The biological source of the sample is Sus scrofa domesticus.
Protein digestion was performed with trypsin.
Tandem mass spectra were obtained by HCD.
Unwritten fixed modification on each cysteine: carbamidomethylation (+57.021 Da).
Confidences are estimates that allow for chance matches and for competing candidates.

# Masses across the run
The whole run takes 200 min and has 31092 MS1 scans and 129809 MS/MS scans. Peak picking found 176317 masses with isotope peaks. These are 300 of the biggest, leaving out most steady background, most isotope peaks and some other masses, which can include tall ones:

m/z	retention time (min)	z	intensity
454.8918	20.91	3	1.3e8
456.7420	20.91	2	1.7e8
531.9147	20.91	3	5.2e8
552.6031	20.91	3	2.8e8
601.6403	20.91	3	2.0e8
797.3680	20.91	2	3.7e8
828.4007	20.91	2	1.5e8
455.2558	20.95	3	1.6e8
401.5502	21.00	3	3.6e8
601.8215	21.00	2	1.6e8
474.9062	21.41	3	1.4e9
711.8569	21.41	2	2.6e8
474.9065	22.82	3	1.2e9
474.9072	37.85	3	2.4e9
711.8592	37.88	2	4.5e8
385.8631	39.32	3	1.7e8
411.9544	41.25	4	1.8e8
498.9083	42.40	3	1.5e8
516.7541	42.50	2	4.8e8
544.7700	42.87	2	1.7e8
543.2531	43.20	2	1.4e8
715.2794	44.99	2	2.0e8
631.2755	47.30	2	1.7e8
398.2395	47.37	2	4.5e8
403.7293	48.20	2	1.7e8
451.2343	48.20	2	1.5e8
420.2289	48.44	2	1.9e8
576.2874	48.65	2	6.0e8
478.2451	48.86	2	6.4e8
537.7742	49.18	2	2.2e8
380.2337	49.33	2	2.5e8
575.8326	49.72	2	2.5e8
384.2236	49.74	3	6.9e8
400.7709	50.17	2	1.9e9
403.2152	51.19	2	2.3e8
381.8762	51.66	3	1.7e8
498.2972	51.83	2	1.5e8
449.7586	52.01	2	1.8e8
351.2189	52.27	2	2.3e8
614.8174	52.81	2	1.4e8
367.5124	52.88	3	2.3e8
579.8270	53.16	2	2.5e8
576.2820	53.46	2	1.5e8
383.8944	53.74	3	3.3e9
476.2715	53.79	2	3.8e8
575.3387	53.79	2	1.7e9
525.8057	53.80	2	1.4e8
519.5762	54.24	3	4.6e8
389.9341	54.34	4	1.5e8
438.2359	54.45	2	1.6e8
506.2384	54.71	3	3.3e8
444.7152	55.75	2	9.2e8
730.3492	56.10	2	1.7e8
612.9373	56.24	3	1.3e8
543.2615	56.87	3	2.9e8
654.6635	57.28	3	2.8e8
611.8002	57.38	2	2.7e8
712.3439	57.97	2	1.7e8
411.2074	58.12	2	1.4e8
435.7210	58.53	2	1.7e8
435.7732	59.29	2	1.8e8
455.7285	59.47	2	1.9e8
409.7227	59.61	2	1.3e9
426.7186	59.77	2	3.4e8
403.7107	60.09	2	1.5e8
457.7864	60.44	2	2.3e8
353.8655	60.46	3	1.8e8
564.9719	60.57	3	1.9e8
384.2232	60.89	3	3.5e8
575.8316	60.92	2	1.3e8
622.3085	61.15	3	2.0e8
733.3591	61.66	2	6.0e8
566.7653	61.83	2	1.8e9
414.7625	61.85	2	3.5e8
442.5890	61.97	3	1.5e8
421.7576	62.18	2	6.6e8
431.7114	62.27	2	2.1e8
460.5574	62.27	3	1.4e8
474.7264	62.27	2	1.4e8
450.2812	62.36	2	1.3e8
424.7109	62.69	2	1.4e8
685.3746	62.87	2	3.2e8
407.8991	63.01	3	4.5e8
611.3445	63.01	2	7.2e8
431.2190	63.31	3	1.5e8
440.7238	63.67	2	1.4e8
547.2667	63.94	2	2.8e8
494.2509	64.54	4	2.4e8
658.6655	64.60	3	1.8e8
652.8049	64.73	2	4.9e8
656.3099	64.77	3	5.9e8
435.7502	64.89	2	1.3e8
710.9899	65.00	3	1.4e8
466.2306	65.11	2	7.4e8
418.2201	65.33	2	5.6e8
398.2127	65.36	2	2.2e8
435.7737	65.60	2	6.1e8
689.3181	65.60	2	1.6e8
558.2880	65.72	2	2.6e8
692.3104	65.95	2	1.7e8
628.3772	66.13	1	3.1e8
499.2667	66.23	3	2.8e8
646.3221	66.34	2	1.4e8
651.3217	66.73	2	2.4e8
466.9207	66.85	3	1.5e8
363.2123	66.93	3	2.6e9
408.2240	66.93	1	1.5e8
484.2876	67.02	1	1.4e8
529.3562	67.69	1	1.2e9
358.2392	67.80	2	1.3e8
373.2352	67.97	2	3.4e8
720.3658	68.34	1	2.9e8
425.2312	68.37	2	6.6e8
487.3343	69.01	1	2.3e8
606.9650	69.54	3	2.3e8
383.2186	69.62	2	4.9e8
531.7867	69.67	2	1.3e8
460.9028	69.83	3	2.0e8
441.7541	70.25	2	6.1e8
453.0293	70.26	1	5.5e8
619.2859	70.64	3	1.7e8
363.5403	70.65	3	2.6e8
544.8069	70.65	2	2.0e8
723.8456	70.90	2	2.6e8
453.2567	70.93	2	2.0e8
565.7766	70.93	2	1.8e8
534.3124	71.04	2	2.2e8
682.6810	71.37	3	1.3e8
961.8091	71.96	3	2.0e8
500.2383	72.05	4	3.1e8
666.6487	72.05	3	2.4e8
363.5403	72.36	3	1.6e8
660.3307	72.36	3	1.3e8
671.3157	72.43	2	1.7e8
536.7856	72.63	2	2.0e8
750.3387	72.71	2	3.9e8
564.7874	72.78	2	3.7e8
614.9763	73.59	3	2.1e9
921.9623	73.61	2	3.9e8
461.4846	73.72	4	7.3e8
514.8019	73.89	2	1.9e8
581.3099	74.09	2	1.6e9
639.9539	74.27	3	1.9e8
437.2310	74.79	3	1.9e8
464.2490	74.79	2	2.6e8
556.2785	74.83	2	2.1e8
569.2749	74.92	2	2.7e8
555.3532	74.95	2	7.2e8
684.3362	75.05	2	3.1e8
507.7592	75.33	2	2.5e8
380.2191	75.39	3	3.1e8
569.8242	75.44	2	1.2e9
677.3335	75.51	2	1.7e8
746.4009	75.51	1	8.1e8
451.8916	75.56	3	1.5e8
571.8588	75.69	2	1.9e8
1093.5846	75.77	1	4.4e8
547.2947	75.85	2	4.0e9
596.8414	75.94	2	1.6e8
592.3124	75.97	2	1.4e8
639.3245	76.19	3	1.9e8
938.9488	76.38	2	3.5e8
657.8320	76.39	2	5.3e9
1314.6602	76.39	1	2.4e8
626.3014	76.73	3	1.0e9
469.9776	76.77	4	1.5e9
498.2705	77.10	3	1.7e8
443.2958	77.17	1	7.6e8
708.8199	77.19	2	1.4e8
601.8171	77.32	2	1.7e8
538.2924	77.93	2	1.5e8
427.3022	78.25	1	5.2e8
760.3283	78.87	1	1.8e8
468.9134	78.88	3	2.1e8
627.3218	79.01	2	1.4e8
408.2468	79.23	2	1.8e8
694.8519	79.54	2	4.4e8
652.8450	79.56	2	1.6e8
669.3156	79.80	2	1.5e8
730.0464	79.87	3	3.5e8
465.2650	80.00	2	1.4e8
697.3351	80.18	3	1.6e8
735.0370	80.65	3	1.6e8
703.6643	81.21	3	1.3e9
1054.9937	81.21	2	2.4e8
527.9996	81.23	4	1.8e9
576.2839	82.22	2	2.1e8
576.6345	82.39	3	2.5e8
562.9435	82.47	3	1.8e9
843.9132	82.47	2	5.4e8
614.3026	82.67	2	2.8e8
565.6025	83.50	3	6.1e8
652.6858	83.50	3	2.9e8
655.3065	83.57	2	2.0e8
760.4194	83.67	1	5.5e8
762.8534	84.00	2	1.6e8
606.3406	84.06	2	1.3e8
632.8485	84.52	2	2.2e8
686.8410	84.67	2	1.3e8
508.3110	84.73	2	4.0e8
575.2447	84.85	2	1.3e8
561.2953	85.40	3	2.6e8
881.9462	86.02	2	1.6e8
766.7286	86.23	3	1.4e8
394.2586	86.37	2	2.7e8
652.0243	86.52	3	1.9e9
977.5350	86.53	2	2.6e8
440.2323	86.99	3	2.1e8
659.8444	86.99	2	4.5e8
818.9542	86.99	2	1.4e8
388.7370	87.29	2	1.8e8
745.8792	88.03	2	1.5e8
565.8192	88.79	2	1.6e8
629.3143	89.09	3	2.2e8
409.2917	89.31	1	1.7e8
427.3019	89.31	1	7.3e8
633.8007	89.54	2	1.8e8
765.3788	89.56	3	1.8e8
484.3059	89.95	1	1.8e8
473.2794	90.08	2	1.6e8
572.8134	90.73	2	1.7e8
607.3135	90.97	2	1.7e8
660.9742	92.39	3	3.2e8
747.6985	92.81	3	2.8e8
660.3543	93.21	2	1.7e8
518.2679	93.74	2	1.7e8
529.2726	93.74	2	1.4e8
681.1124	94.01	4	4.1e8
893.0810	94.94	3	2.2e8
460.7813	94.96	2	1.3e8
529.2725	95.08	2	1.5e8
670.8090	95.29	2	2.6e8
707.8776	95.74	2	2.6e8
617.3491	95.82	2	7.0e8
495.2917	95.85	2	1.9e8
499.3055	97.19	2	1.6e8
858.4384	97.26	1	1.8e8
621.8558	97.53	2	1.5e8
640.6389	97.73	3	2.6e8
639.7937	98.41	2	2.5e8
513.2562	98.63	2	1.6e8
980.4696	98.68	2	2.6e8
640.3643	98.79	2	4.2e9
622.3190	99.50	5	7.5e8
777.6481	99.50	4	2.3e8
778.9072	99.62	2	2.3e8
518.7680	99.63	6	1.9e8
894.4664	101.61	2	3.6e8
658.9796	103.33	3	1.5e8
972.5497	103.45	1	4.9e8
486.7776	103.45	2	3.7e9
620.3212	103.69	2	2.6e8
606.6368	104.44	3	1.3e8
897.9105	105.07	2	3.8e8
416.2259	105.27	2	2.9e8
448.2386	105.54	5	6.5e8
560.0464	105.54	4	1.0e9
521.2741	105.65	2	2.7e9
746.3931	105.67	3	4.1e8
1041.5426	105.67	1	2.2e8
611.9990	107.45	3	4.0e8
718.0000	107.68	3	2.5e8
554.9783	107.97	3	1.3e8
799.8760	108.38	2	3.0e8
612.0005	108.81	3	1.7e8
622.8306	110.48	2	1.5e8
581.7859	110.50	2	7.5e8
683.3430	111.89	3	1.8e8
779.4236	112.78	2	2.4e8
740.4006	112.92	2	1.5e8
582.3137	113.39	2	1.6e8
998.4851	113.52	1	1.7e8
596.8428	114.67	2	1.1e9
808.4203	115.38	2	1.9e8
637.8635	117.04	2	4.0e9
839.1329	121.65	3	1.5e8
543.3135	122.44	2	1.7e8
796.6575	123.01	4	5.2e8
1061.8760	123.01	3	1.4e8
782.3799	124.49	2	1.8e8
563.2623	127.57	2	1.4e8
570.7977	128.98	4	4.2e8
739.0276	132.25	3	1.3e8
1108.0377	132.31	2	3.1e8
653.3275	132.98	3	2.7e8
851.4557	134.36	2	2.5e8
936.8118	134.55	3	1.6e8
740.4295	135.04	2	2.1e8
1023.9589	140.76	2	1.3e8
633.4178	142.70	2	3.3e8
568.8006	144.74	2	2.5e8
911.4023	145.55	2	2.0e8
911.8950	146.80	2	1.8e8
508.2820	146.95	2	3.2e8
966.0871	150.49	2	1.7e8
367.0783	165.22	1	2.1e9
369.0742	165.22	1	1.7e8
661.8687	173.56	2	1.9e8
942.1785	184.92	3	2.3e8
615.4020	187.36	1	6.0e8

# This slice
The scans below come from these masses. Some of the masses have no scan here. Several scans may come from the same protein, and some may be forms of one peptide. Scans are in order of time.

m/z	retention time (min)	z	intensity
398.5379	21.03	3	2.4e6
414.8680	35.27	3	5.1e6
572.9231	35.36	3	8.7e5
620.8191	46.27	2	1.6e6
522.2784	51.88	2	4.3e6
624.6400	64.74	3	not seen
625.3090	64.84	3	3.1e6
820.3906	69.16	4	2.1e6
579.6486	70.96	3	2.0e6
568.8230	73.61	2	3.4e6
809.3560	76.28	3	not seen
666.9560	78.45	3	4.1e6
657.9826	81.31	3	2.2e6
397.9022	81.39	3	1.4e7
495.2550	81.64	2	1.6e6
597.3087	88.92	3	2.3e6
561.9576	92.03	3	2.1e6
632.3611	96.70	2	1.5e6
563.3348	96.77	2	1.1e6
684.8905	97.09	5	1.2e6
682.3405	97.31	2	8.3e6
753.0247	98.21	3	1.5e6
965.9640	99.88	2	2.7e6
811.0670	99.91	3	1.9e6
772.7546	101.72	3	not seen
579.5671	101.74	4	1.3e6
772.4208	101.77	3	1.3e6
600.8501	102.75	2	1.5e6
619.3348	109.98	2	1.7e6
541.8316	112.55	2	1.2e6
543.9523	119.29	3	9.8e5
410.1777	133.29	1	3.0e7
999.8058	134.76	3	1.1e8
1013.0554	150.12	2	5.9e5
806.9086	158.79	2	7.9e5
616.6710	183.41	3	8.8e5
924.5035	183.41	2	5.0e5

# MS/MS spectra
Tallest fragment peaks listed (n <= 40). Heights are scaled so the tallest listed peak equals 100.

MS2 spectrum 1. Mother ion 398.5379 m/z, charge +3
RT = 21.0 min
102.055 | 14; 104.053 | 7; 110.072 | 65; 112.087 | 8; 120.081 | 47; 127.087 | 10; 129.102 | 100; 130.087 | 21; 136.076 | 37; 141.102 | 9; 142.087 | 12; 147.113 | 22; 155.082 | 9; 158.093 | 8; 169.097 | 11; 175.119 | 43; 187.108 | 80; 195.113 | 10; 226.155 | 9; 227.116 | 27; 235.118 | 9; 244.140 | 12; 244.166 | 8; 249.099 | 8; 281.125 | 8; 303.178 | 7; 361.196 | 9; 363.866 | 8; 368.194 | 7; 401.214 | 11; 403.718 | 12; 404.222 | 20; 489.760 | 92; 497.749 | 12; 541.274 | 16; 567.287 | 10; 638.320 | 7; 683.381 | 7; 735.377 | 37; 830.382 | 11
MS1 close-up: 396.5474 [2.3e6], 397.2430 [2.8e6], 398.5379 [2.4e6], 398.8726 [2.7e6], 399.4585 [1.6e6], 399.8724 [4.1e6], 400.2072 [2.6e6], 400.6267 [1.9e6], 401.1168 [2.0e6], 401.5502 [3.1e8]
Ions assigned: imm. R-NH3 = 112.087 | imm. Y = 136.076 | internal-PA-CO = 141.102 | y1-NH3 = 158.093 | internal-PA = 169.097 | y1 = 175.119 | a2 = 187.108 | internal-SR = 244.140 | y2 = 303.178 | y6²⁺ = 368.194 | y3 = 404.222 | y8²⁺ = 489.760 | y4 = 567.287 | y5 = 638.320 | y6 = 735.377
Peptide: DVSRPAYTQR selected as M+1 - 90%
Source protein: Coiled-coil domain-containing protein 22 (CCDC22, A0A8D1UY53)

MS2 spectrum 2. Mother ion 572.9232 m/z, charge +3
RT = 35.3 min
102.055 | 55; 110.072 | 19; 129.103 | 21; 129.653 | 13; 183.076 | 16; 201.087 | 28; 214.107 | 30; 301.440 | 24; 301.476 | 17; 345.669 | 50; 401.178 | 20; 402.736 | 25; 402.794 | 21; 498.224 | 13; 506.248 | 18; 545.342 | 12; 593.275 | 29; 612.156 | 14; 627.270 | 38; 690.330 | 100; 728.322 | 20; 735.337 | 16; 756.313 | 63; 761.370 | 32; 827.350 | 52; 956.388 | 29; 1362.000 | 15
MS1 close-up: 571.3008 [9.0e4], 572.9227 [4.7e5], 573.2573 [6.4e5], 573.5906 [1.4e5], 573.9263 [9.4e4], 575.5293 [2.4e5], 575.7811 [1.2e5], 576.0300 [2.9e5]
Ions assigned: a1 = 102.055 | y1-H2O = 129.103 | internal-EA-H2O = 183.076 | internal-EA = 201.087 | y6²⁺ = 345.669 | b3 = 401.178 | b4 = 498.224 | y4 = 506.248 | y5 = 593.275 | b5 = 627.270 | y6 = 690.330 | a6 = 728.322 | b6 = 756.313 | y7 = 761.370 | b7 = 827.350 | b8 = 956.388
Peptide: ERDPEEAEAPSTEEK - 99%
Source protein: m7GpppX diphosphatase (DCPS, Q8MIZ3)

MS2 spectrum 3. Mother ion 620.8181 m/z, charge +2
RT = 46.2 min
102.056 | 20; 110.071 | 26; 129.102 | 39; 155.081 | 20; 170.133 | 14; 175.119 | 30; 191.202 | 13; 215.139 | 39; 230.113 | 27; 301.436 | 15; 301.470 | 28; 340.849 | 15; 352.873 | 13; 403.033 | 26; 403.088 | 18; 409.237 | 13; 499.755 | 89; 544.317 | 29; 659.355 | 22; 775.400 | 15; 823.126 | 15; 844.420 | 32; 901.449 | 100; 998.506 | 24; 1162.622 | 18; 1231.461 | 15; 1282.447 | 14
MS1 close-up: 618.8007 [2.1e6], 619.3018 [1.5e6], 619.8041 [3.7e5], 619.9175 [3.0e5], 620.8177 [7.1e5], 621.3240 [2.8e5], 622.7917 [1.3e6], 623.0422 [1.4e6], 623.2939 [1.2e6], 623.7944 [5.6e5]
Ions assigned: imm. E = 102.056 | internal-PG = 155.081 | y1 = 175.119 | a2 = 215.139 | y11²⁺ = 499.755 | y5 = 544.317 | y6 = 659.355 | y9 = 844.420 | y10 = 901.449 | y11 = 998.506
Peptide: LEPGGGADAQAVR - 99%
Source protein: Filamin C (FLNC, A0A8D0QL10)

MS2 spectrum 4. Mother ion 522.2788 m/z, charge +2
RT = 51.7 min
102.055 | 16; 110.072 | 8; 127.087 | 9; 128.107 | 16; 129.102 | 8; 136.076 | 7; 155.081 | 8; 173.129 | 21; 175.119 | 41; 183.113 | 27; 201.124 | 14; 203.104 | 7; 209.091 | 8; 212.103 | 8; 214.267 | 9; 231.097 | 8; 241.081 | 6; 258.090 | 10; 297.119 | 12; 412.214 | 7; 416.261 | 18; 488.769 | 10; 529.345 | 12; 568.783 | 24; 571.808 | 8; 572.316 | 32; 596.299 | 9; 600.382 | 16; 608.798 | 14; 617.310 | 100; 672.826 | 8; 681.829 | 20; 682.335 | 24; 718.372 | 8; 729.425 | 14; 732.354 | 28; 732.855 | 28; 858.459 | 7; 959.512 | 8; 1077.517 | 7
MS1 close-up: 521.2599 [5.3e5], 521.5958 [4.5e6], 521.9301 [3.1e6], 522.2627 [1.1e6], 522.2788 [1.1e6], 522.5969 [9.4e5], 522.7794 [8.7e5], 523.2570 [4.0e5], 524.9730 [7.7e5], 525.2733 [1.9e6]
Ions assigned: a1 = 102.055 | y1 = 175.119 | b3-H2O = 297.119 | y3 = 416.261 | y4 = 529.345 | y5 = 600.382 | y6 = 729.425
Peptide: EGQEAILQR - 95%
Source protein: m7GpppX diphosphatase (DCPS, Q8MIZ3)

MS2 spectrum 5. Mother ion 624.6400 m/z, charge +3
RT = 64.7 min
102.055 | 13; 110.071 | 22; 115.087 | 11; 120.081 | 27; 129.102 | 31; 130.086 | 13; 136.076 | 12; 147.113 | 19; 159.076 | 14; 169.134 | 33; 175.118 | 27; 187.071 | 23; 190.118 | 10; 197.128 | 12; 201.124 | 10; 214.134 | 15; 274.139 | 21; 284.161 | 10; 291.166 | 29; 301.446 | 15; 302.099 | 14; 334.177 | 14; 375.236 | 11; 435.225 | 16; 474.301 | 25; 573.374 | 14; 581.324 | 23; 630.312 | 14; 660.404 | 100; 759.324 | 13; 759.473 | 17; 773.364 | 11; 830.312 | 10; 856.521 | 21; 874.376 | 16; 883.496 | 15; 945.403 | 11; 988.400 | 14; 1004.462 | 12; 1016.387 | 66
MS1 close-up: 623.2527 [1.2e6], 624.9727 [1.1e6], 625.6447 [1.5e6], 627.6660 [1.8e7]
Ions assigned: imm. E = 102.055 | y1 = 175.118 | internal-PVS = 284.161 | internal-DGE = 302.099 | y3 = 375.236 | y4 = 474.301 | y5 = 573.374 | y6 = 660.404 | y7 = 759.473 | b8 = 830.312 | y8 = 856.521 | a10 = 988.400 | b10 = 1016.387
Peptide: AGEEDRGDGEPVSVVTVR - 90%
Source protein: Formin homology 2 domain containing 1 (FHOD1, A0A8W4F971)

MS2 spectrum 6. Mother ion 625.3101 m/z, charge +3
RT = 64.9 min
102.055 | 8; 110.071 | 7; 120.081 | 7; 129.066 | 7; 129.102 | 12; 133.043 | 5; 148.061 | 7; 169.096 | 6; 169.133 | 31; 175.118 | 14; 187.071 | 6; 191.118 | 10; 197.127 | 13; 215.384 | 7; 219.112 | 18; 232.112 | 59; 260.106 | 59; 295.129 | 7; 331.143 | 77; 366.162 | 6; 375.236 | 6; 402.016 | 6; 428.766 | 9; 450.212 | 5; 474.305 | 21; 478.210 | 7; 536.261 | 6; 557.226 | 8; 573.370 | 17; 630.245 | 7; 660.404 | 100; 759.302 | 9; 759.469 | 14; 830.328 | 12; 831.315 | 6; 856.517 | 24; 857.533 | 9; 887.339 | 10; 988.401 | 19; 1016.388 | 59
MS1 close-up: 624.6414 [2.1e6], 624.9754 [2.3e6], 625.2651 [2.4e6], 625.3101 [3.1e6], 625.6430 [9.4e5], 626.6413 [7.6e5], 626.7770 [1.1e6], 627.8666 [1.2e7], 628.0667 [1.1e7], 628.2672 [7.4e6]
Ions assigned: imm. E = 102.055 | b2 = 129.066 | internal-PV-CO = 169.133 | y1 = 175.118 | internal-GE = 187.071 | internal-PV = 197.127 | y3 = 375.236 | y8²⁺ = 428.766 | y4 = 474.305 | b11²⁺ = 557.226 | y5 = 573.370 | y6 = 660.404 | y7 = 759.469 | b8 = 830.328 | y8 = 856.517 | b9 = 887.339 | a10 = 988.401 | b10 = 1016.388
Peptide: AGEEDRGDGEPVSVVTVR selected as M+2 - 99%
Source protein: Formin homology 2 domain containing 1 (FHOD1, A0A8W4F971)

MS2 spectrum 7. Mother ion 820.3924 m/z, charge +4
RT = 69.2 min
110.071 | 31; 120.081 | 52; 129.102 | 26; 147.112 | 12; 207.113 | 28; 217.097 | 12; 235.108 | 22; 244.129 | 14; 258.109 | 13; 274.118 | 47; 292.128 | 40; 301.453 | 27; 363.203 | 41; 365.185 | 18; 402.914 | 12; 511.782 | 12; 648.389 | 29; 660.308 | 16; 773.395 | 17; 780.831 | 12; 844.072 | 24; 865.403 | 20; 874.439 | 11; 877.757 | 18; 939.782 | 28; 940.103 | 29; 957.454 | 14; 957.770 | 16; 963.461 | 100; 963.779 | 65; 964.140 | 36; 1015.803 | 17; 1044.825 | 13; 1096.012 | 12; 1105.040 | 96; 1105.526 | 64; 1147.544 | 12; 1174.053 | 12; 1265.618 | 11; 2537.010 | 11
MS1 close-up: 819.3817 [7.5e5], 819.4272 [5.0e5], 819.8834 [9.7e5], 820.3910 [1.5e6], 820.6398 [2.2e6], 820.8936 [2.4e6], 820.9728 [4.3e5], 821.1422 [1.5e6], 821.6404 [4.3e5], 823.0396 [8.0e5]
Ions assigned: imm. H = 110.071 | imm. F = 120.081 | y1-H2O = 129.102 | y1 = 147.112 | a2 = 207.113 | b2-H2O = 217.097 | b2 = 235.108 | internal-SGV = 244.129 | internal-AGE = 258.109 | b3-H2O = 274.118 | b3 = 292.128 | y3 = 365.185 | y6 = 660.308 | b25³⁺ = 773.395 | y26³⁺ = 844.072 | y18²⁺ = 865.403 | y27³⁺ = 877.757 | y29³⁺ = 939.782 | y20²⁺ = 963.461 | b33³⁺ = 1044.825 | y23-H2O²⁺ = 1096.012 | y23²⁺ = 1105.040 | y26²⁺ = 1265.618
Peptide: FSGVAGETPSHPSVPVAVSSGPGRGDADSHASMK - 90%
Source protein: Formin homology 2 domain containing 1 (FHOD1, A0A8W4F971)

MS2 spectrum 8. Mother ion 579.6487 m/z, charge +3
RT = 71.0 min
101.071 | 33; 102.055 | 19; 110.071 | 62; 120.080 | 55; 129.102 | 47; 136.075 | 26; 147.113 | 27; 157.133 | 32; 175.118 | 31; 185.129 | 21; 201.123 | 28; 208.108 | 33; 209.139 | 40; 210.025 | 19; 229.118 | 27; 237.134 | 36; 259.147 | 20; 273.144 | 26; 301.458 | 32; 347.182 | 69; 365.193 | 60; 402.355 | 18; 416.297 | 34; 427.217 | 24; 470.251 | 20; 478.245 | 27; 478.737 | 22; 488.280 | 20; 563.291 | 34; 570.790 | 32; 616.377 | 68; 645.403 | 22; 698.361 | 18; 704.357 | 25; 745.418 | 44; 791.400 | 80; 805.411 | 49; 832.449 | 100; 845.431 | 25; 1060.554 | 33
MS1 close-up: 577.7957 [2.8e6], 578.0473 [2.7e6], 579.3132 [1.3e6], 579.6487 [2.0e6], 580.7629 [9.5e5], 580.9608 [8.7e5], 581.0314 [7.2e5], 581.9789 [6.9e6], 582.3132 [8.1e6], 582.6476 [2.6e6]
Ions assigned: imm. Q = 101.071 | imm. E = 102.055 | imm. H = 110.071 | y1-H2O = 129.102 | y1 = 147.113 | internal-LS = 201.123 | a2 = 209.139 | internal-LD = 229.118 | b2 = 237.134 | b5-H2O²⁺ = 273.144 | b3-H2O = 347.182 | b3 = 365.193 | y3 = 416.297 | internal-PTLD = 427.217 | b5 = 563.291 | y5 = 616.377 | y6 = 745.418 | b7 = 791.400 | y7 = 832.449 | y9 = 1060.554
Peptide: HVQPTLDLSEAELRK selected as M+1 - 99%
Source protein: Chondroitin sulfate proteoglycan 4 (CSPG4, A0A8D1S126)

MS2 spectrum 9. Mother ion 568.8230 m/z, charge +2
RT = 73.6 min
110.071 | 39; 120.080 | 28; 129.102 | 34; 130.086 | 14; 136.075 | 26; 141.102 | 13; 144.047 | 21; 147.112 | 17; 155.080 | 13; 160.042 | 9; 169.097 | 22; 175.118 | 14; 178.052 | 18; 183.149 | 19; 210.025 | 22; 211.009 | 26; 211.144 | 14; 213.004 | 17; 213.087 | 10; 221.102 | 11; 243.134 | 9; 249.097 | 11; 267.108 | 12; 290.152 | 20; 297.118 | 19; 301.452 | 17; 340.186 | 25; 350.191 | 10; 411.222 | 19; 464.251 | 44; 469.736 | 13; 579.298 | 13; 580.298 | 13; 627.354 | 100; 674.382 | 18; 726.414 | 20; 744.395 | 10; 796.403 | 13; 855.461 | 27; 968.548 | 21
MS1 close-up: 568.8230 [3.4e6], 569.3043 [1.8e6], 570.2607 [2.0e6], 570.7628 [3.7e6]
Ions assigned: a2 = 141.102 | b2 = 169.097 | y1 = 175.118 | internal-PLE = 340.186 | b4 = 411.222 | y6 = 627.354 | y7 = 726.414 | y8 = 855.461 | y9 = 968.548
Peptide: APLEVPQAVGR - 99%
Source protein: Chondroitin sulfate proteoglycan 4 (CSPG4, A0A8D1S126)

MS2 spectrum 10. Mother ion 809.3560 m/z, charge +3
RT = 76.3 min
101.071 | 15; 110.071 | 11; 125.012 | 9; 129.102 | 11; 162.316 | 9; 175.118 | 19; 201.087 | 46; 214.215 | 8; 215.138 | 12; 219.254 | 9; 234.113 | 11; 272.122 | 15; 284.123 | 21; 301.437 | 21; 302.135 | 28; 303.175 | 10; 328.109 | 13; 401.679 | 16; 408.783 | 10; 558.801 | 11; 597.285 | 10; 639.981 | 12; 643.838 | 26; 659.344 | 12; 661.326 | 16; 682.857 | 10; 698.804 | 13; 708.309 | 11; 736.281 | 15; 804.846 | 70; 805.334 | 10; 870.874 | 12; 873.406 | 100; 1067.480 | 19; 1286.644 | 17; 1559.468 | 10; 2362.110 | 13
Ions assigned: imm. Q = 101.071 | imm. H = 110.071 | y1 = 175.118 | b2 = 201.087 | internal-TL = 215.138 | internal-AEA = 272.122 | b3-H2O = 284.123 | b3 = 302.135 | y2 = 303.175 | b6-H2O = 597.285 | y5 = 661.326 | y12²⁺ = 698.804 | y14²⁺ = 804.846 | y7 = 873.406 | y9 = 1067.480
Peptide: AETLAEAMPDDVDGHPDTQEQR selected as M+1 - 90%
Source protein: Formin homology 2 domain containing 1 (FHOD1, A0A8W4F971)

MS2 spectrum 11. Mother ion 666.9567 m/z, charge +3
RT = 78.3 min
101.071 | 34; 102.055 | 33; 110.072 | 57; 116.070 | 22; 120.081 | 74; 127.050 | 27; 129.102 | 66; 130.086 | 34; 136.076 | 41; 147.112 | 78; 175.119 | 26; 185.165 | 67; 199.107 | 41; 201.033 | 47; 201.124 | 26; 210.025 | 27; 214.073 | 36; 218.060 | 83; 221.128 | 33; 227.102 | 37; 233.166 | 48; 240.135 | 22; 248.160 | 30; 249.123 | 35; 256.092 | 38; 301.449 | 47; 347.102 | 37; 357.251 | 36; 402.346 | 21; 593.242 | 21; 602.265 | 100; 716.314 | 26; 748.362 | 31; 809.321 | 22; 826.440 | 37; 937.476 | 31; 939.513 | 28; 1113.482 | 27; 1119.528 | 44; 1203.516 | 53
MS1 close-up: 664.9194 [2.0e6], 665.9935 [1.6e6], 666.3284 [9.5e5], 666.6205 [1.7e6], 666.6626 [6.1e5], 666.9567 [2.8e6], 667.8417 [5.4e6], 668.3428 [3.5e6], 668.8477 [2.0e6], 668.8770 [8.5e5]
Ions assigned: imm. Q = 101.071 | imm. E = 102.055 | imm. H = 110.072 | y2-NH3²⁺ = 116.070 | imm. F = 120.081 | y1-H2O = 129.102 | y1-NH3 = 130.086 | y1 = 147.112 | b2 = 218.060 | y2 = 248.160 | b3 = 347.102 | y10²⁺ = 602.265 | y6 = 748.362 | y10 = 1203.516
Peptide: GCEFISTPDQDHTDFTK selected as M+1 - 90%
Source protein: Thiamin pyrophosphokinase 1 (TPK1, A0A8D1PDS6)

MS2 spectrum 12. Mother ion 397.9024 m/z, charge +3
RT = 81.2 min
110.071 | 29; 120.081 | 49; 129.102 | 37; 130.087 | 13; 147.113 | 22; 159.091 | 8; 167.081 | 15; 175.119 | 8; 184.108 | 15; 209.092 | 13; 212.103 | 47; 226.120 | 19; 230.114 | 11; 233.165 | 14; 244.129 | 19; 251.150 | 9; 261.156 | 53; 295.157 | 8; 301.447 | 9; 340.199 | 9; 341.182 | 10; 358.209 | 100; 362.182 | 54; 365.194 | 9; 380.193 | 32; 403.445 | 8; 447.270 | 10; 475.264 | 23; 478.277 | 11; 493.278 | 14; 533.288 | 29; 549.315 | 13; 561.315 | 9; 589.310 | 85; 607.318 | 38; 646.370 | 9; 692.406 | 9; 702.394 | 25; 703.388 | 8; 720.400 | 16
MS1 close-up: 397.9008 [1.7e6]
Ions assigned: none made
Peptide: unknown

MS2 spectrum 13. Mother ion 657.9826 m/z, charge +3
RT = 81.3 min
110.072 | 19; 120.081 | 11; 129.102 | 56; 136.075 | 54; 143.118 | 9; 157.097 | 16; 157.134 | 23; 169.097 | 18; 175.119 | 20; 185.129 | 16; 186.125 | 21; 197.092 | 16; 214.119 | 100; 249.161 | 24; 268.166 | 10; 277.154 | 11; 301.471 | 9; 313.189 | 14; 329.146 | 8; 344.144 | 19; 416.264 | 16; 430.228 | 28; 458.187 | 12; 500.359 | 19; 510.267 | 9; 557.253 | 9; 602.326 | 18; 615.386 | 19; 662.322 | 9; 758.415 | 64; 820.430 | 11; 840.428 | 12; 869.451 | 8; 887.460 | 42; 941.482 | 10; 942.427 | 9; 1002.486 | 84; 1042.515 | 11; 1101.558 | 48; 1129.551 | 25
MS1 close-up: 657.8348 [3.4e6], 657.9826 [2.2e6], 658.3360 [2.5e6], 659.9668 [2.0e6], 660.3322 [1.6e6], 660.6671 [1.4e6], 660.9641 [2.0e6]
Ions assigned: y1 = 175.119 | y7²⁺ = 430.228 | y10-H2O = 1042.515
Peptide: ESGVEQGPQGGSILEEEAR - 40%; alternatively GDDGRGGGTGGPTHPPAPRGR - 10%; alternatively something unlisted - 50%
Another sequence also explains some of the peaks.
Source protein: EF-hand domain-containing protein (A0A8D1PFN2), if the peptide is right

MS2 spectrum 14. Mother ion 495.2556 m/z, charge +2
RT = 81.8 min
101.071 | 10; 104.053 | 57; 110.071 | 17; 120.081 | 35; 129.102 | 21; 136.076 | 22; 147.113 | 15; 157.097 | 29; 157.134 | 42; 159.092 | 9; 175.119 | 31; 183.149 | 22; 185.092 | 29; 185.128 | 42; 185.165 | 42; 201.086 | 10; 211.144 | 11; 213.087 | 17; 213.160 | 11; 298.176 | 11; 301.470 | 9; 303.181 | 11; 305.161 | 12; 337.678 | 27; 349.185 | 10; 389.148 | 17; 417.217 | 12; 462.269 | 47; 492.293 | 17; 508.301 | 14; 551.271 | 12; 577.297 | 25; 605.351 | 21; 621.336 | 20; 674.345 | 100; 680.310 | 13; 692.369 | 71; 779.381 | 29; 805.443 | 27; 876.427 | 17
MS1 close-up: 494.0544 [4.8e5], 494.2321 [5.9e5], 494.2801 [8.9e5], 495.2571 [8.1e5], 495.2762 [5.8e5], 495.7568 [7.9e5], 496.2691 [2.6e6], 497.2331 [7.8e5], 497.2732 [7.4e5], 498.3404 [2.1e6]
Ions assigned: imm. M = 104.053 | a2 = 157.134 | y1 = 175.119 | internal-PD-CO = 185.092 | b2 = 185.128 | internal-PD = 213.087 | y6²⁺ = 337.678 | y3 = 349.185 | y4 = 462.269 | y5 = 577.297 | y6 = 674.345 | y8 = 876.427
Peptide: LAMPDLSSR - 99%
Source protein: Coiled-coil domain-containing protein 22 (CCDC22, A0A8D1UY53)

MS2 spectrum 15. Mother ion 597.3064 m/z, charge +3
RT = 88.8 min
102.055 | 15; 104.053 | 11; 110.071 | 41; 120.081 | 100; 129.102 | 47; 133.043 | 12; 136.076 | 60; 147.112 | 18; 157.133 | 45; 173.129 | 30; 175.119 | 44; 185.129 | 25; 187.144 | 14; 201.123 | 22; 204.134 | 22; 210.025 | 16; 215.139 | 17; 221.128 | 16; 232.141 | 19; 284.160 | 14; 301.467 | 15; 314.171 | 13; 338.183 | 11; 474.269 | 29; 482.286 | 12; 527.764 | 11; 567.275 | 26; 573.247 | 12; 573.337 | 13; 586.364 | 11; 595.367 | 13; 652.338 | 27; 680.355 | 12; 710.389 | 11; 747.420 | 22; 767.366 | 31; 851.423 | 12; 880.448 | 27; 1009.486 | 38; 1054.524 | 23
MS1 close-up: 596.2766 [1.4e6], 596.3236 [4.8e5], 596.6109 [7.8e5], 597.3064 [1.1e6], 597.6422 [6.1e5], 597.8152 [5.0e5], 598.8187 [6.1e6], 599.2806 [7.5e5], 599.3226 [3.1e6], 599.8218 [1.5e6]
Ions assigned: imm. E = 102.055 | imm. H = 110.071 | imm. F = 120.081 | a2 = 173.129 | y1 = 175.119 | b2 = 201.123 | y2 = 232.141 | b3-H2O = 284.160 | y4 = 482.286 | y9²⁺ = 527.764 | y5 = 595.367 | y6 = 710.389 | y9 = 1054.524
Peptide: VTTVTSFTNEDLLHGR - 90%
Source protein: Chondroitin sulfate proteoglycan 4 (CSPG4, A0A8D1S126)
Looks chimeric with: ALELDSNLYR, charge 2, m/z 597.31; its peaks: b2 = 185.129 | b3 = 314.171 | y2 = 338.183 | y5 = 652.338 | y6 = 767.366 | y7 = 880.448

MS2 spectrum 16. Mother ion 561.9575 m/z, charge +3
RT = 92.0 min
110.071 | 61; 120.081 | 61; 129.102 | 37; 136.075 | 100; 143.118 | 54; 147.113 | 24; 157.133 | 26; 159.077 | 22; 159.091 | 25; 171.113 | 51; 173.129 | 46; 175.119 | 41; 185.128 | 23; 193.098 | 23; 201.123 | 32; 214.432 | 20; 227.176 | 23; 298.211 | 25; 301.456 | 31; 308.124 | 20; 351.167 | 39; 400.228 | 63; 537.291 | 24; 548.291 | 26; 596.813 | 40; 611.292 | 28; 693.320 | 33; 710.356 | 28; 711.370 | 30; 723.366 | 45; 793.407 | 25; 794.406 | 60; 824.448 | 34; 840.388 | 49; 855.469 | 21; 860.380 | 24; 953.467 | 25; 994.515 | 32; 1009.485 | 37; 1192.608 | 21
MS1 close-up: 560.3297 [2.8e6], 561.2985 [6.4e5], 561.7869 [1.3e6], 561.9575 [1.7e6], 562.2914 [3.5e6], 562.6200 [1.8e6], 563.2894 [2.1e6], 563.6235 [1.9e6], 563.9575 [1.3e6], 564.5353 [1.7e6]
Ions assigned: imm. H = 110.071 | imm. Y = 136.075 | b2 = 159.077 | imm. W = 159.091 | y1 = 175.119 | internal-SGY = 308.124 | y3 = 400.228 | y4 = 537.291 | y9²⁺ = 548.291 | y10²⁺ = 596.813 | y5 = 723.366 | y6 = 794.406 | y8 = 994.515 | y10 = 1192.608
Peptide: ASGYLPTSLAWHPQR - 99%
Source protein: Methylosome protein WDR77 (A0A480YSR3)

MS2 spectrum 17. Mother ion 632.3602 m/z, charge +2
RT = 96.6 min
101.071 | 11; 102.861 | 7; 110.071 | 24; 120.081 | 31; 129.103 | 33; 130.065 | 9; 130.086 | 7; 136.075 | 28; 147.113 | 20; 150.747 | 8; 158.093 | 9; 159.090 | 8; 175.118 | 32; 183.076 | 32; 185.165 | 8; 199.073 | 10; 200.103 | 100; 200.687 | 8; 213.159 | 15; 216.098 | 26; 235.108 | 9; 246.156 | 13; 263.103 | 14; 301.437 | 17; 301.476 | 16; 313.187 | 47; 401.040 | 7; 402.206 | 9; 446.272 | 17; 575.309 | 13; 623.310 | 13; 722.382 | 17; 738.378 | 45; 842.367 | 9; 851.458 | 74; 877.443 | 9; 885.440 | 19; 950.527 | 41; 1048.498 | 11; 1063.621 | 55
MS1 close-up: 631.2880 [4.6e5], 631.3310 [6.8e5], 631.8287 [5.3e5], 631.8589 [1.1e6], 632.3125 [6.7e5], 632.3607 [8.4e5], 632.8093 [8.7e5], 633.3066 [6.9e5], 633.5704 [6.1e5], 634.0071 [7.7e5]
Ions assigned: imm. Q = 101.071 | imm. Y = 136.075 | y1-NH3 = 158.093 | y1 = 175.118 | b2-NH3 = 183.076 | internal-LV-CO = 185.165 | b2 = 200.103 | internal-LV = 213.159 | b3 = 313.187 | y4 = 446.272 | y5 = 575.309 | y6 = 738.378 | y7 = 851.458 | y8 = 950.527 | y9 = 1063.621
Peptide: AQLVLYESALR selected as M+1 - 99%
Source protein: Formin homology 2 domain containing 1 (FHOD1, A0A8W4F971)

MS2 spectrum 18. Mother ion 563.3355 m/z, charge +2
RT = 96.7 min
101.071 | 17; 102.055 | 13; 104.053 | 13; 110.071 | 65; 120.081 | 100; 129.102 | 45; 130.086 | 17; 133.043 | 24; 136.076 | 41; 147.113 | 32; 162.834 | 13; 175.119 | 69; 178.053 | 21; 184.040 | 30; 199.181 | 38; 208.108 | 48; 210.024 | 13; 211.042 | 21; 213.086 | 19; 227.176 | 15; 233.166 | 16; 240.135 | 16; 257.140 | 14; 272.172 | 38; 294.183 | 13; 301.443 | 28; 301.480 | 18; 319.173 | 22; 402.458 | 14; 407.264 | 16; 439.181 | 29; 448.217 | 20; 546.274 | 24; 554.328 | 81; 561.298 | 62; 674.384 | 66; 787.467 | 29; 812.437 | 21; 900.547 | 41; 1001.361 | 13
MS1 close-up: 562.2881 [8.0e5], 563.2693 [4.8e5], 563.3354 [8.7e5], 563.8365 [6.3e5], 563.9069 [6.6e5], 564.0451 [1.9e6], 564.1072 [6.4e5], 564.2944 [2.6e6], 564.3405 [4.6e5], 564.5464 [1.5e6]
Ions assigned: a1 = 101.071 | imm. E = 102.055 | y1 = 175.119 | b2-H2O = 208.108 | y3 = 319.173 | y4 = 448.217 | precursor-H2O²⁺ = 554.328 | y5 = 561.298 | y6 = 674.384 | y7 = 787.467 | y8 = 900.547
Peptide: QPLLLLEGSR - 99%
Source protein: Chondroitin sulfate proteoglycan 4 (CSPG4, A0A8D1S126)

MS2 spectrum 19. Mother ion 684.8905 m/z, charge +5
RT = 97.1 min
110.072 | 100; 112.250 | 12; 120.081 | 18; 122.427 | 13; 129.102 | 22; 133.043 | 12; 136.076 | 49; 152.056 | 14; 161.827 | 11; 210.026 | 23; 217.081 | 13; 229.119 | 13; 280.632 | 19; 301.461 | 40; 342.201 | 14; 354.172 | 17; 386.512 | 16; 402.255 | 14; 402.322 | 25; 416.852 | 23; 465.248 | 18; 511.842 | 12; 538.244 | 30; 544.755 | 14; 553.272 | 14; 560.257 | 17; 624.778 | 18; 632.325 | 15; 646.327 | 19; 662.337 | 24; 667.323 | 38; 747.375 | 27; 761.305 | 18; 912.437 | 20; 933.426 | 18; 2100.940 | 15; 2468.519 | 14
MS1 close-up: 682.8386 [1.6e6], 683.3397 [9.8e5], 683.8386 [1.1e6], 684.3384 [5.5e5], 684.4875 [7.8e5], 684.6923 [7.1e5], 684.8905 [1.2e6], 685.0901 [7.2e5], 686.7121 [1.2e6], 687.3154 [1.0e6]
Ions assigned: imm. H = 110.072 | imm. F = 120.081 | imm. C(cam) = 133.043 | imm. Y = 136.076 | b5²⁺ = 280.632 | b6²⁺ = 354.172 | b10³⁺ = 416.852 | b9²⁺ = 544.755 | b5 = 560.257 | b10²⁺ = 624.778 | y6 = 761.305 | b8-H2O = 933.426
Peptide: HDLGHFMLHCLTTDEYN(deam)GHNTYPSHEYE selected as M+2 - 45%; alternatively HDLGHFMLHCLTTDEYNGHN(deam)TYPSHEYE selected as M+2 - 10%; alternatively HDLGHFMLHCLTTDEYNGHNTYPSHEYE selected as M+3 - 5%; alternatively something unlisted - 40%
Either deamidation, or the instrument picked a heavier isotope.
Source protein: Flavin reductase (NADPH) (BLVRB, A0A4X1SPS1), if the peptide is right

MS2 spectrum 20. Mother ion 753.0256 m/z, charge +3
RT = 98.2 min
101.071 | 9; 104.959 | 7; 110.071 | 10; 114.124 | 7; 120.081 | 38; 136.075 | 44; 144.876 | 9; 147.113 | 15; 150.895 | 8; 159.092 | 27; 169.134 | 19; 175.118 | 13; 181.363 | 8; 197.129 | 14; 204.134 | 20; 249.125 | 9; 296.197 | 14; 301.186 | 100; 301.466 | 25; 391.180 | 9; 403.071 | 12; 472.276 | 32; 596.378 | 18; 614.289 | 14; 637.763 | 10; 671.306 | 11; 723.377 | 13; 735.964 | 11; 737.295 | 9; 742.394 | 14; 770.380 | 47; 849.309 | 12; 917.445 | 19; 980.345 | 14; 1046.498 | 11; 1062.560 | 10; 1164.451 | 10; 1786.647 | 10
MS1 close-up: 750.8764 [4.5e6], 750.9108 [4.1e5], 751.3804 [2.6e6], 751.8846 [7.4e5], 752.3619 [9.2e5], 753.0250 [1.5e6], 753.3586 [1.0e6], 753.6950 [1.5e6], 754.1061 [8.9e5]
Ions assigned: b2-NH3²⁺ = 120.081 | imm. Y = 136.075 | y1 = 147.113 | internal-PV-CO = 169.134 | internal-PV = 197.129 | y2 = 204.134 | internal-PVV = 296.197 | y3 = 301.186 | y6 = 596.378 | b6 = 614.289 | b7 = 671.306 | b8 = 770.380 | b9 = 917.445 | b10 = 1046.498
Peptide: VRDAGDGVFECEYYPVVPGK - 90%
Source protein: Filamin C (FLNC, A0A8D0QL10)

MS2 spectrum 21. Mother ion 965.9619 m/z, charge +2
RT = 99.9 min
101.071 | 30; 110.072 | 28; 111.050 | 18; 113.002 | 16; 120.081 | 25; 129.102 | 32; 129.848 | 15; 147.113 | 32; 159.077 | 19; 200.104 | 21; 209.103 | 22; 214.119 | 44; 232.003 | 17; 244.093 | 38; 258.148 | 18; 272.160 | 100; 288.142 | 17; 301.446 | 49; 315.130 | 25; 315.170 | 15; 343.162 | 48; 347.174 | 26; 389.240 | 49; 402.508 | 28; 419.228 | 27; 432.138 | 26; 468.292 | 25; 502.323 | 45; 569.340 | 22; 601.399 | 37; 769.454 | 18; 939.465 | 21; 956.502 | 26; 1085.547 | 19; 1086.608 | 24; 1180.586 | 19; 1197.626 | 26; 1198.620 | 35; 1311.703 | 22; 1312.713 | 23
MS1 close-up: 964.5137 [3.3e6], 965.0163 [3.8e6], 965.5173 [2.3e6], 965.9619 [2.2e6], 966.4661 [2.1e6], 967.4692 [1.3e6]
Ions assigned: y1-H2O = 129.102 | y1 = 147.113 | b2 = 214.119 | y2-H2O = 258.148 | internal-NEA = 315.130 | a3 = 315.170 | b3 = 343.162 | y3 = 389.240 | y4 = 502.323 | y5 = 601.399 | y10 = 1086.608
Peptide: VNEASGDGDGEDAIVILEK - 90%
Source protein: m7GpppX diphosphatase (DCPS, Q8MIZ3)

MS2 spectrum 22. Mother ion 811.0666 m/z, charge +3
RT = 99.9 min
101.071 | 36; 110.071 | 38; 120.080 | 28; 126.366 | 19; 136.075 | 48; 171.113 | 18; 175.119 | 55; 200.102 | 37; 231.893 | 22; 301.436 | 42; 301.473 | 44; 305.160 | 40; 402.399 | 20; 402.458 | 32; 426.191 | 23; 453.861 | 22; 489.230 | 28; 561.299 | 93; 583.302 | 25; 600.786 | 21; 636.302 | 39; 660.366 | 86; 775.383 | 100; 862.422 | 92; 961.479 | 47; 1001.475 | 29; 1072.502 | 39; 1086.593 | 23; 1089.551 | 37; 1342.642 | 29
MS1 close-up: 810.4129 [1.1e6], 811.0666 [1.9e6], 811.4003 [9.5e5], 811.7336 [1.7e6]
Ions assigned: imm. Q = 101.071 | imm. H = 110.071 | imm. F = 120.080 | y1 = 175.119 | internal-AQ = 200.102 | y5 = 561.299 | b10²⁺ = 600.786 | b11²⁺ = 636.302 | y6 = 660.366 | b6 = 775.383 | y8 = 862.422 | y9 = 961.479 | b8 = 1001.475 | b9 = 1072.502 | y10 = 1089.551 | b12 = 1342.642
Peptide: FTFHLEPEAQAAQVSDVPTTSR - 99%
Source protein: Coiled-coil domain-containing protein 22 (CCDC22, A0A8D1UY53)

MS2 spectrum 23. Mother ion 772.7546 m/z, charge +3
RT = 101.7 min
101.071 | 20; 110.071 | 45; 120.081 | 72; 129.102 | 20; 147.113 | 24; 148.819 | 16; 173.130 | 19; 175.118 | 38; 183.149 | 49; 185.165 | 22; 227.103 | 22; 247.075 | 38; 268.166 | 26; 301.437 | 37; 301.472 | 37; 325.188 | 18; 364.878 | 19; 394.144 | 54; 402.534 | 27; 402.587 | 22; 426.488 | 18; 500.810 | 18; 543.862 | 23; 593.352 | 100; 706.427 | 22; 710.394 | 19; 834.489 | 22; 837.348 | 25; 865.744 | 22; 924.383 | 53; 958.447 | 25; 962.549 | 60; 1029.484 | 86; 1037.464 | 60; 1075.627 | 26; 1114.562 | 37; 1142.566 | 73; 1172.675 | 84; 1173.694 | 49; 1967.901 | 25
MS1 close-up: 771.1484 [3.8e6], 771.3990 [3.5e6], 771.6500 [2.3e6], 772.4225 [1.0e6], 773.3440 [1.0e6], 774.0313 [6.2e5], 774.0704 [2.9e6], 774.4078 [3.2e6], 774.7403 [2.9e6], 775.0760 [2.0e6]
Ions assigned: imm. Q = 101.071 | imm. H = 110.071 | y1 = 175.118 | internal-PLG = 268.166 | y5 = 593.352 | y6 = 706.427 | y7 = 834.489 | b9 = 958.447 | y9 = 962.549 | b10 = 1029.484 | y10 = 1075.627 | a11 = 1114.562 | b11 = 1142.566 | y11 = 1172.675
Peptide: RAPTCSLDGALPLGAQIPALHR selected as M+2 - 90%
Source protein: Formin homology 2 domain containing 1 (FHOD1, A0A8W4F971)

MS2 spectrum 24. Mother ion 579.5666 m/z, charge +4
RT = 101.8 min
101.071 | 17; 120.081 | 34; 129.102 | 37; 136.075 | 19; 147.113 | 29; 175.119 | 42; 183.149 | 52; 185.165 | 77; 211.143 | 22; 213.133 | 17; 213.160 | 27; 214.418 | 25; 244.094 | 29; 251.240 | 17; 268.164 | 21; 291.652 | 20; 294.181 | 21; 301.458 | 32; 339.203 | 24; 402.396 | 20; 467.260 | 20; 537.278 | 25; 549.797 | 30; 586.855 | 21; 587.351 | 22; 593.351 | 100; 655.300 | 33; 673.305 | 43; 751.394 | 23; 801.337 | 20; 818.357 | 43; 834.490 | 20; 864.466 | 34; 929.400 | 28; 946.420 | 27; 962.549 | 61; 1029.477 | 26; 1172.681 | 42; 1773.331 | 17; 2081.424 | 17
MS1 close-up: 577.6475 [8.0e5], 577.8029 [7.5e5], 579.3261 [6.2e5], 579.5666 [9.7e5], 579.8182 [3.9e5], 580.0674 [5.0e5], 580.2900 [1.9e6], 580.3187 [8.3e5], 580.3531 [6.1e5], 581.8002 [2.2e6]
Ions assigned: imm. Q = 101.071 | y1 = 175.119 | y3²⁺ = 213.133 | internal-PLG = 268.164 | internal-QIP = 339.203 | internal-PLGAQ = 467.260 | y11²⁺ = 586.855 | y11²⁺ M+1 = 587.351 | y5 = 593.351 | b6-H2O = 655.300 | b6 = 673.305 | y7 = 834.490 | y9 = 962.549 | b10 = 1029.477 | y11 = 1172.681
Peptide: RAPTCSLDGALPLGAQIPALHR selected as M+1 - 90%
Source protein: Formin homology 2 domain containing 1 (FHOD1, A0A8W4F971)

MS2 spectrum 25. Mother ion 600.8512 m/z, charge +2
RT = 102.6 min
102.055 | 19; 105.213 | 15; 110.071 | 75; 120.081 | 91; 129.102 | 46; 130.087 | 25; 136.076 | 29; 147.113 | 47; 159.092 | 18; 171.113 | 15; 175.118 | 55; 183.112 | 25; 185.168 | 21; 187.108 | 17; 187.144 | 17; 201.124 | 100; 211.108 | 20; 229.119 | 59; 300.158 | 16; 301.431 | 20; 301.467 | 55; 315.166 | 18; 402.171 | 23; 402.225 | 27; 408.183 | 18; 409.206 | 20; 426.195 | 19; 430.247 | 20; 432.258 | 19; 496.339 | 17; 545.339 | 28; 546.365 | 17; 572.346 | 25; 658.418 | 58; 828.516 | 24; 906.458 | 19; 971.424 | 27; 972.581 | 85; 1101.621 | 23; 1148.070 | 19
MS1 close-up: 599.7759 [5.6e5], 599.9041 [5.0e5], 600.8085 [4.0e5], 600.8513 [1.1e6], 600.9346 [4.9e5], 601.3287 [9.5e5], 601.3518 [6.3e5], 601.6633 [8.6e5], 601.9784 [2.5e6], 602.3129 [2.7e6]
Ions assigned: imm. E = 102.055 | y1 = 175.118 | a2 = 201.124 | b2-H2O = 211.108 | b2 = 229.119 | internal-GSGL = 315.166 | y4 = 432.258 | y5 = 545.339 | y6 = 658.418 | y8 = 828.516 | y10 = 972.581 | y11 = 1101.621
Peptide: VEGSGLLLGSLR - 99%
Source protein: protein-glutamine gamma-glutamyltransferase (A0A8D1DZG0)

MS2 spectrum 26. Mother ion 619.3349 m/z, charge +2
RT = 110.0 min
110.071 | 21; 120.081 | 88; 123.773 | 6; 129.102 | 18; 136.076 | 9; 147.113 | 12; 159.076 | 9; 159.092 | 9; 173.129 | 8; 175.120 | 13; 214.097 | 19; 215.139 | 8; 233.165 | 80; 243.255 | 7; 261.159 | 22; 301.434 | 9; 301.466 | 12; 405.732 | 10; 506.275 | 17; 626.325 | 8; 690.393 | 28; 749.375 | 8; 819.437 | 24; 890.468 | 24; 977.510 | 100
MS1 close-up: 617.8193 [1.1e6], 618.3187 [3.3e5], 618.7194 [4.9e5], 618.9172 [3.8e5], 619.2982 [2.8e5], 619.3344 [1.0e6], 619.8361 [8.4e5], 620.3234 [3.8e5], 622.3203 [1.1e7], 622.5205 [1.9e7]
Ions assigned: imm. F = 120.081 | internal-SA = 159.076 | y1 = 175.120 | a2 = 233.165 | b2 = 261.159 | y4 = 506.275 | y6 = 690.393 | b8 = 819.437 | y8 = 890.468 | y9 = 977.510
Peptide: FLSAEAISIMR - 99%
Source protein: Serine/threonine-protein kinase N1 (PKN1, A0A8D1XTE1)

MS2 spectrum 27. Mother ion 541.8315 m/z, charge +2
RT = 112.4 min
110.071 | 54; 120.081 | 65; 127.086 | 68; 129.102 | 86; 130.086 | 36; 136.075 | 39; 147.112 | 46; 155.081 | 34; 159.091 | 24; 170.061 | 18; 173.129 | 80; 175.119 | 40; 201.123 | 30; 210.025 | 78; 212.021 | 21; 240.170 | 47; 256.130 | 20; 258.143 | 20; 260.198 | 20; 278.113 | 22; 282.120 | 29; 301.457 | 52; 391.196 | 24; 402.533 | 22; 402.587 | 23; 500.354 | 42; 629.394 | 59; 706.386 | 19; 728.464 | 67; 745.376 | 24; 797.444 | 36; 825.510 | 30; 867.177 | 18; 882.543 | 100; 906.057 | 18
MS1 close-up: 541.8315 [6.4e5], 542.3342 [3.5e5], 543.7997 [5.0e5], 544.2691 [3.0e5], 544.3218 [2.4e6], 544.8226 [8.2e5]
Ions assigned: a2 = 173.129 | y1 = 175.119 | b2 = 201.123 | b3 = 258.143 | y4 = 500.354 | y5 = 629.394 | y6 = 728.464 | y7 = 825.510 | y8 = 882.543
Peptide: SLGPVELVLR - 99%
Source protein: Serine/threonine-protein kinase N1 (PKN1, A0A8D1XTE1)

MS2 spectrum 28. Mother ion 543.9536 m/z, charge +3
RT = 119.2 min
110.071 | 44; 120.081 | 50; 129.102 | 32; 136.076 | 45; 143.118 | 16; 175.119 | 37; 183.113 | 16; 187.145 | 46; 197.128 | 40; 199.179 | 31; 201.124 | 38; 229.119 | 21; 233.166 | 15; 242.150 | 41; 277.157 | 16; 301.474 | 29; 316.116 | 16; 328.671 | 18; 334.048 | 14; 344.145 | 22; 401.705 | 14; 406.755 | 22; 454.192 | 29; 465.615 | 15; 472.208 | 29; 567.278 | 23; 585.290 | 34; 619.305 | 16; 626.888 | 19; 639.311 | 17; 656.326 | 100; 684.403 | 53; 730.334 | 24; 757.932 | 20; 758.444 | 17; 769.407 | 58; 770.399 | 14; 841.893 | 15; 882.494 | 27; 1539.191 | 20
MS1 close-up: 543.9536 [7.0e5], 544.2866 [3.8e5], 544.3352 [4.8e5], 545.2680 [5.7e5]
Ions assigned: imm. H = 110.071 | imm. Y = 136.076 | y1 = 175.119 | internal-LD-CO = 201.124 | internal-LD = 229.119 | b2 = 242.150 | internal-LY = 277.157 | y5²⁺ = 328.671 | internal-LDD = 344.145 | b4-H2O = 454.192 | b4 = 472.208 | b5-H2O = 567.278 | b5 = 585.290 | y5-NH3 = 639.311 | y5 = 656.326 | b6-H2O = 730.334 | y6 = 769.407 | y7 = 882.494
Peptide: QLDDLYLIAICHR - 99%
Source protein: m7GpppX diphosphatase (DCPS, Q8MIZ3)

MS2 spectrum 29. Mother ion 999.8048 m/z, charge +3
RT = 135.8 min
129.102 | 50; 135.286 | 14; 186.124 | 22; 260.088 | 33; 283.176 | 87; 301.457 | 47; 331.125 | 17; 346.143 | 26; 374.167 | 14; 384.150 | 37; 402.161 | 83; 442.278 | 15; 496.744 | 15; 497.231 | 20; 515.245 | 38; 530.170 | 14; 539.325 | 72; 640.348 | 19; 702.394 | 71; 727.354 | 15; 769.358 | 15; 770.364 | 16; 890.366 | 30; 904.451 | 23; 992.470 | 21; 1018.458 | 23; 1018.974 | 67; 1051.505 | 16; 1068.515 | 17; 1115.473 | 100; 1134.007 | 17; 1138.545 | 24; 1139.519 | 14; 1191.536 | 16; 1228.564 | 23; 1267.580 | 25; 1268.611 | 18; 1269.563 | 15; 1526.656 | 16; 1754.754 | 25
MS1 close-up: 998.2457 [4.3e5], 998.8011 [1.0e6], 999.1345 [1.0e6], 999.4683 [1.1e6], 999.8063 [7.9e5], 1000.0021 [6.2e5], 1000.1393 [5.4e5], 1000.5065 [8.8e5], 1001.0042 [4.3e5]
Ions assigned: none made
Peptide: no reliable match

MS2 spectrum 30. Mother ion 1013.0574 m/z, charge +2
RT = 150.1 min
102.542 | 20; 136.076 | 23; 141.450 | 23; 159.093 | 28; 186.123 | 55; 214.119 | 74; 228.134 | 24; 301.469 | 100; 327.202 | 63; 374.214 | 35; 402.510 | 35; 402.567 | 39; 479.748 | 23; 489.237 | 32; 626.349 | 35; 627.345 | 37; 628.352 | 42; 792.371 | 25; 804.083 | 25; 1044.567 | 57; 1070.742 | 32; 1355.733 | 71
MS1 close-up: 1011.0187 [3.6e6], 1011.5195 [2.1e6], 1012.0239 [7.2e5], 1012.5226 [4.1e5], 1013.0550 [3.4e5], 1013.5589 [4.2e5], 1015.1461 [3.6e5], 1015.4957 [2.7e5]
Ions assigned: a2 = 186.123 | b2 = 214.119 | b3 = 327.202 | y3 = 374.214 | y4 = 489.237 | y9 = 1044.567
Peptide: NVILDNPTLTLEVLDQAR selected as M+1 - 90%
Source protein: protein-glutamine gamma-glutamyltransferase (A0A8D1DZG0)

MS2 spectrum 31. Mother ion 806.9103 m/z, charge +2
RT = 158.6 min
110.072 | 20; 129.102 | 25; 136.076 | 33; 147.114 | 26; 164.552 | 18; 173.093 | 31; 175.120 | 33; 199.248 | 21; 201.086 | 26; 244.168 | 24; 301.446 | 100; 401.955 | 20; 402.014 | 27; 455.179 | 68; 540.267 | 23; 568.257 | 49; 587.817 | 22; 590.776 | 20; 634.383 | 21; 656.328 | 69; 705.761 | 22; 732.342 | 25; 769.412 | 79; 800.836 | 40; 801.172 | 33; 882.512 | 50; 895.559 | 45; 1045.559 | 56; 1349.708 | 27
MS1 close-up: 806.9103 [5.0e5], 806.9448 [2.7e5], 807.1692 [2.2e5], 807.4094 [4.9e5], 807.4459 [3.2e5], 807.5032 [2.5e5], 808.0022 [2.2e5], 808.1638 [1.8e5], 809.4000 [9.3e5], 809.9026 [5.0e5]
Against scan 28, this peptide measures about 17.03 Da lighter. Shared peaks include that scan's y1, y5, y6 and y7. Moved by the same mass: that scan's b4 to 455.179, b5 to 568.257.
Ions assigned: imm. H = 110.072 | imm. Y = 136.076 | y1 = 175.120 | b4 = 455.179 | a5 = 540.267 | b5 = 568.257 | y5 = 656.328 | y6 = 769.412 | y7 = 882.512 | y8 = 1045.559
Peptide: (pyro)-QLDDLYLIAICHR - 99%
Source protein: m7GpppX diphosphatase (DCPS, Q8MIZ3)

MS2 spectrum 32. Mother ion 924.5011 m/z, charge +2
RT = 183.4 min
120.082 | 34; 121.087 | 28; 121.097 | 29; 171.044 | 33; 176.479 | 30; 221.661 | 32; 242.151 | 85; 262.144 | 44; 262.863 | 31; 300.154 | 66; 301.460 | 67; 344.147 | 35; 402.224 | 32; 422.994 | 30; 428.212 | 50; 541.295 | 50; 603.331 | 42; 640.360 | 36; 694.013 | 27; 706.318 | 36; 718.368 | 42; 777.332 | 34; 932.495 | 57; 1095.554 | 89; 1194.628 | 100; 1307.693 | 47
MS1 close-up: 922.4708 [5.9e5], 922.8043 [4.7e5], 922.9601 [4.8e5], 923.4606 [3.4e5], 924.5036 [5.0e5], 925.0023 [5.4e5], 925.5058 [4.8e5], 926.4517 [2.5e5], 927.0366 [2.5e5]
Ions assigned: internal-LQ = 242.151 | y2 = 262.144 | b3 = 300.154 | internal-IDD = 344.147 | b4 = 428.212 | b5 = 541.295 | y5 = 603.331 | y6 = 718.368 | y8 = 932.495 | y9 = 1095.554 | y10 = 1194.628 | y11 = 1307.693
Peptide: ADLQLLVYTIDDLIDK - 99%
Source protein: Palmitoyl-protein thioesterase ABHD10, mitochondrial (A0A8D1CBL3)

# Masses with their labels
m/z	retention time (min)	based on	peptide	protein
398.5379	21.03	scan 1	DVSRPAYTQR selected as M+1	CCDC22
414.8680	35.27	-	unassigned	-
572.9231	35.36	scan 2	ERDPEEAEAPSTEEK	DCPS
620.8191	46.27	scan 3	LEPGGGADAQAVR	FLNC
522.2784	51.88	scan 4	EGQEAILQR	DCPS
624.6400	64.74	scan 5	AGEEDRGDGEPVSVVTVR	FHOD1
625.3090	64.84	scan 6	AGEEDRGDGEPVSVVTVR selected as M+2	FHOD1
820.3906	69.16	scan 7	FSGVAGETPSHPSVPVAVSSGPGRGDADSHASMK	FHOD1
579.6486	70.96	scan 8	HVQPTLDLSEAELRK selected as M+1	CSPG4
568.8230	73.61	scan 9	APLEVPQAVGR	CSPG4
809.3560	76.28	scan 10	AETLAEAMPDDVDGHPDTQEQR selected as M+1	FHOD1
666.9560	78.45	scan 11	GCEFISTPDQDHTDFTK selected as M+1	TPK1
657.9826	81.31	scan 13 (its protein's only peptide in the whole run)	ESGVEQGPQGGSILEEEAR (only a guess)	EF-hand domain-containing protein (A0A8D1PFN2), if the peptide is right (rests on one peptide)
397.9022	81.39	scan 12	unassigned	-
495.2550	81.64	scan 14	LAMPDLSSR	CCDC22
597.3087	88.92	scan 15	VTTVTSFTNEDLLHGR	CSPG4
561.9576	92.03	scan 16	ASGYLPTSLAWHPQR	Methylosome protein WDR77 (A0A480YSR3)
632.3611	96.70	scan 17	AQLVLYESALR selected as M+1	FHOD1
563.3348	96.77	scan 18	QPLLLLEGSR	CSPG4
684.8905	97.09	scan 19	HDLGHFMLHCLTTDEYN(deam)GHNTYPSHEYE selected as M+2 (only a guess)	BLVRB, if the peptide is right
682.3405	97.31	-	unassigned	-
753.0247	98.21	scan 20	VRDAGDGVFECEYYPVVPGK	FLNC
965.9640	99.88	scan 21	VNEASGDGDGEDAIVILEK	DCPS
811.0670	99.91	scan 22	FTFHLEPEAQAAQVSDVPTTSR	CCDC22
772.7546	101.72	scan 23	RAPTCSLDGALPLGAQIPALHR selected as M+2	FHOD1
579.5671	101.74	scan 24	RAPTCSLDGALPLGAQIPALHR selected as M+1	FHOD1
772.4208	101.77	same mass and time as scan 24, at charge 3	RAPTCSLDGALPLGAQIPALHR selected as M+1	FHOD1
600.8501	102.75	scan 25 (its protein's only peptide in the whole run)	VEGSGLLLGSLR	protein-glutamine gamma-glutamyltransferase (A0A8D1DZG0) (rests on one peptide)
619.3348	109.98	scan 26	FLSAEAISIMR	PKN1
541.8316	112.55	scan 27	SLGPVELVLR	PKN1
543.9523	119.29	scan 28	QLDDLYLIAICHR	DCPS
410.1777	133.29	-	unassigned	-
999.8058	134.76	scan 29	unassigned	-
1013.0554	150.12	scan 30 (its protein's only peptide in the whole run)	NVILDNPTLTLEVLDQAR selected as M+1	protein-glutamine gamma-glutamyltransferase (A0A8D1DZG0) (rests on one peptide)
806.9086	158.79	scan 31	(pyro)-QLDDLYLIAICHR	DCPS
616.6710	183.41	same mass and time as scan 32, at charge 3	ADLQLLVYTIDDLIDK	Palmitoyl-protein thioesterase ABHD10, mitochondrial (A0A8D1CBL3)
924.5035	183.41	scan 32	ADLQLLVYTIDDLIDK	Palmitoyl-protein thioesterase ABHD10, mitochondrial (A0A8D1CBL3)

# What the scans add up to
- Scans 1, 14 and 22: 3 peptides of Coiled-coil domain-containing protein 22 (CCDC22, A0A8D1UY53). These scans cover residues 305-313, 435-456 and 623-632 of its 825 residues.
- Scans 2, 4, 21, 28 and 31: 4 peptides of m7GpppX diphosphatase (DCPS, Q8MIZ3). These scans cover residues 14-28, 68-86, 212-224 and 247-255 of its 337 residues.
- Scans 3 and 20: 2 peptides of Filamin C (FLNC, A0A8D0QL10). These scans cover residues 547-566 and 1037-1049 of its 2741 residues.
- Scans 5, 6, 7, 10, 17, 23 and 24: 5 peptides of Formin homology 2 domain containing 1 (FHOD1, A0A8W4F971). These scans cover residues 2-19, 39-60, 325-335, 485-506 and 1041-1074 of its 1185 residues.
- Scans 8, 9, 15 and 18: 4 peptides of Chondroitin sulfate proteoglycan 4 (CSPG4, A0A8D1S126). These scans cover residues 483-497, 986-1001, 1611-1620 and 1980-1990 of its 2354 residues.
- Scans 25 and 30: 2 peptides of protein-glutamine gamma-glutamyltransferase (A0A8D1DZG0). These scans cover residues 647-664 and 690-701 of its 751 residues.
- Scans 26 and 27: 2 peptides of Serine/threonine-protein kinase N1 (PKN1, A0A8D1XTE1). These scans cover residues 84-93 and 854-864 of its 959 residues.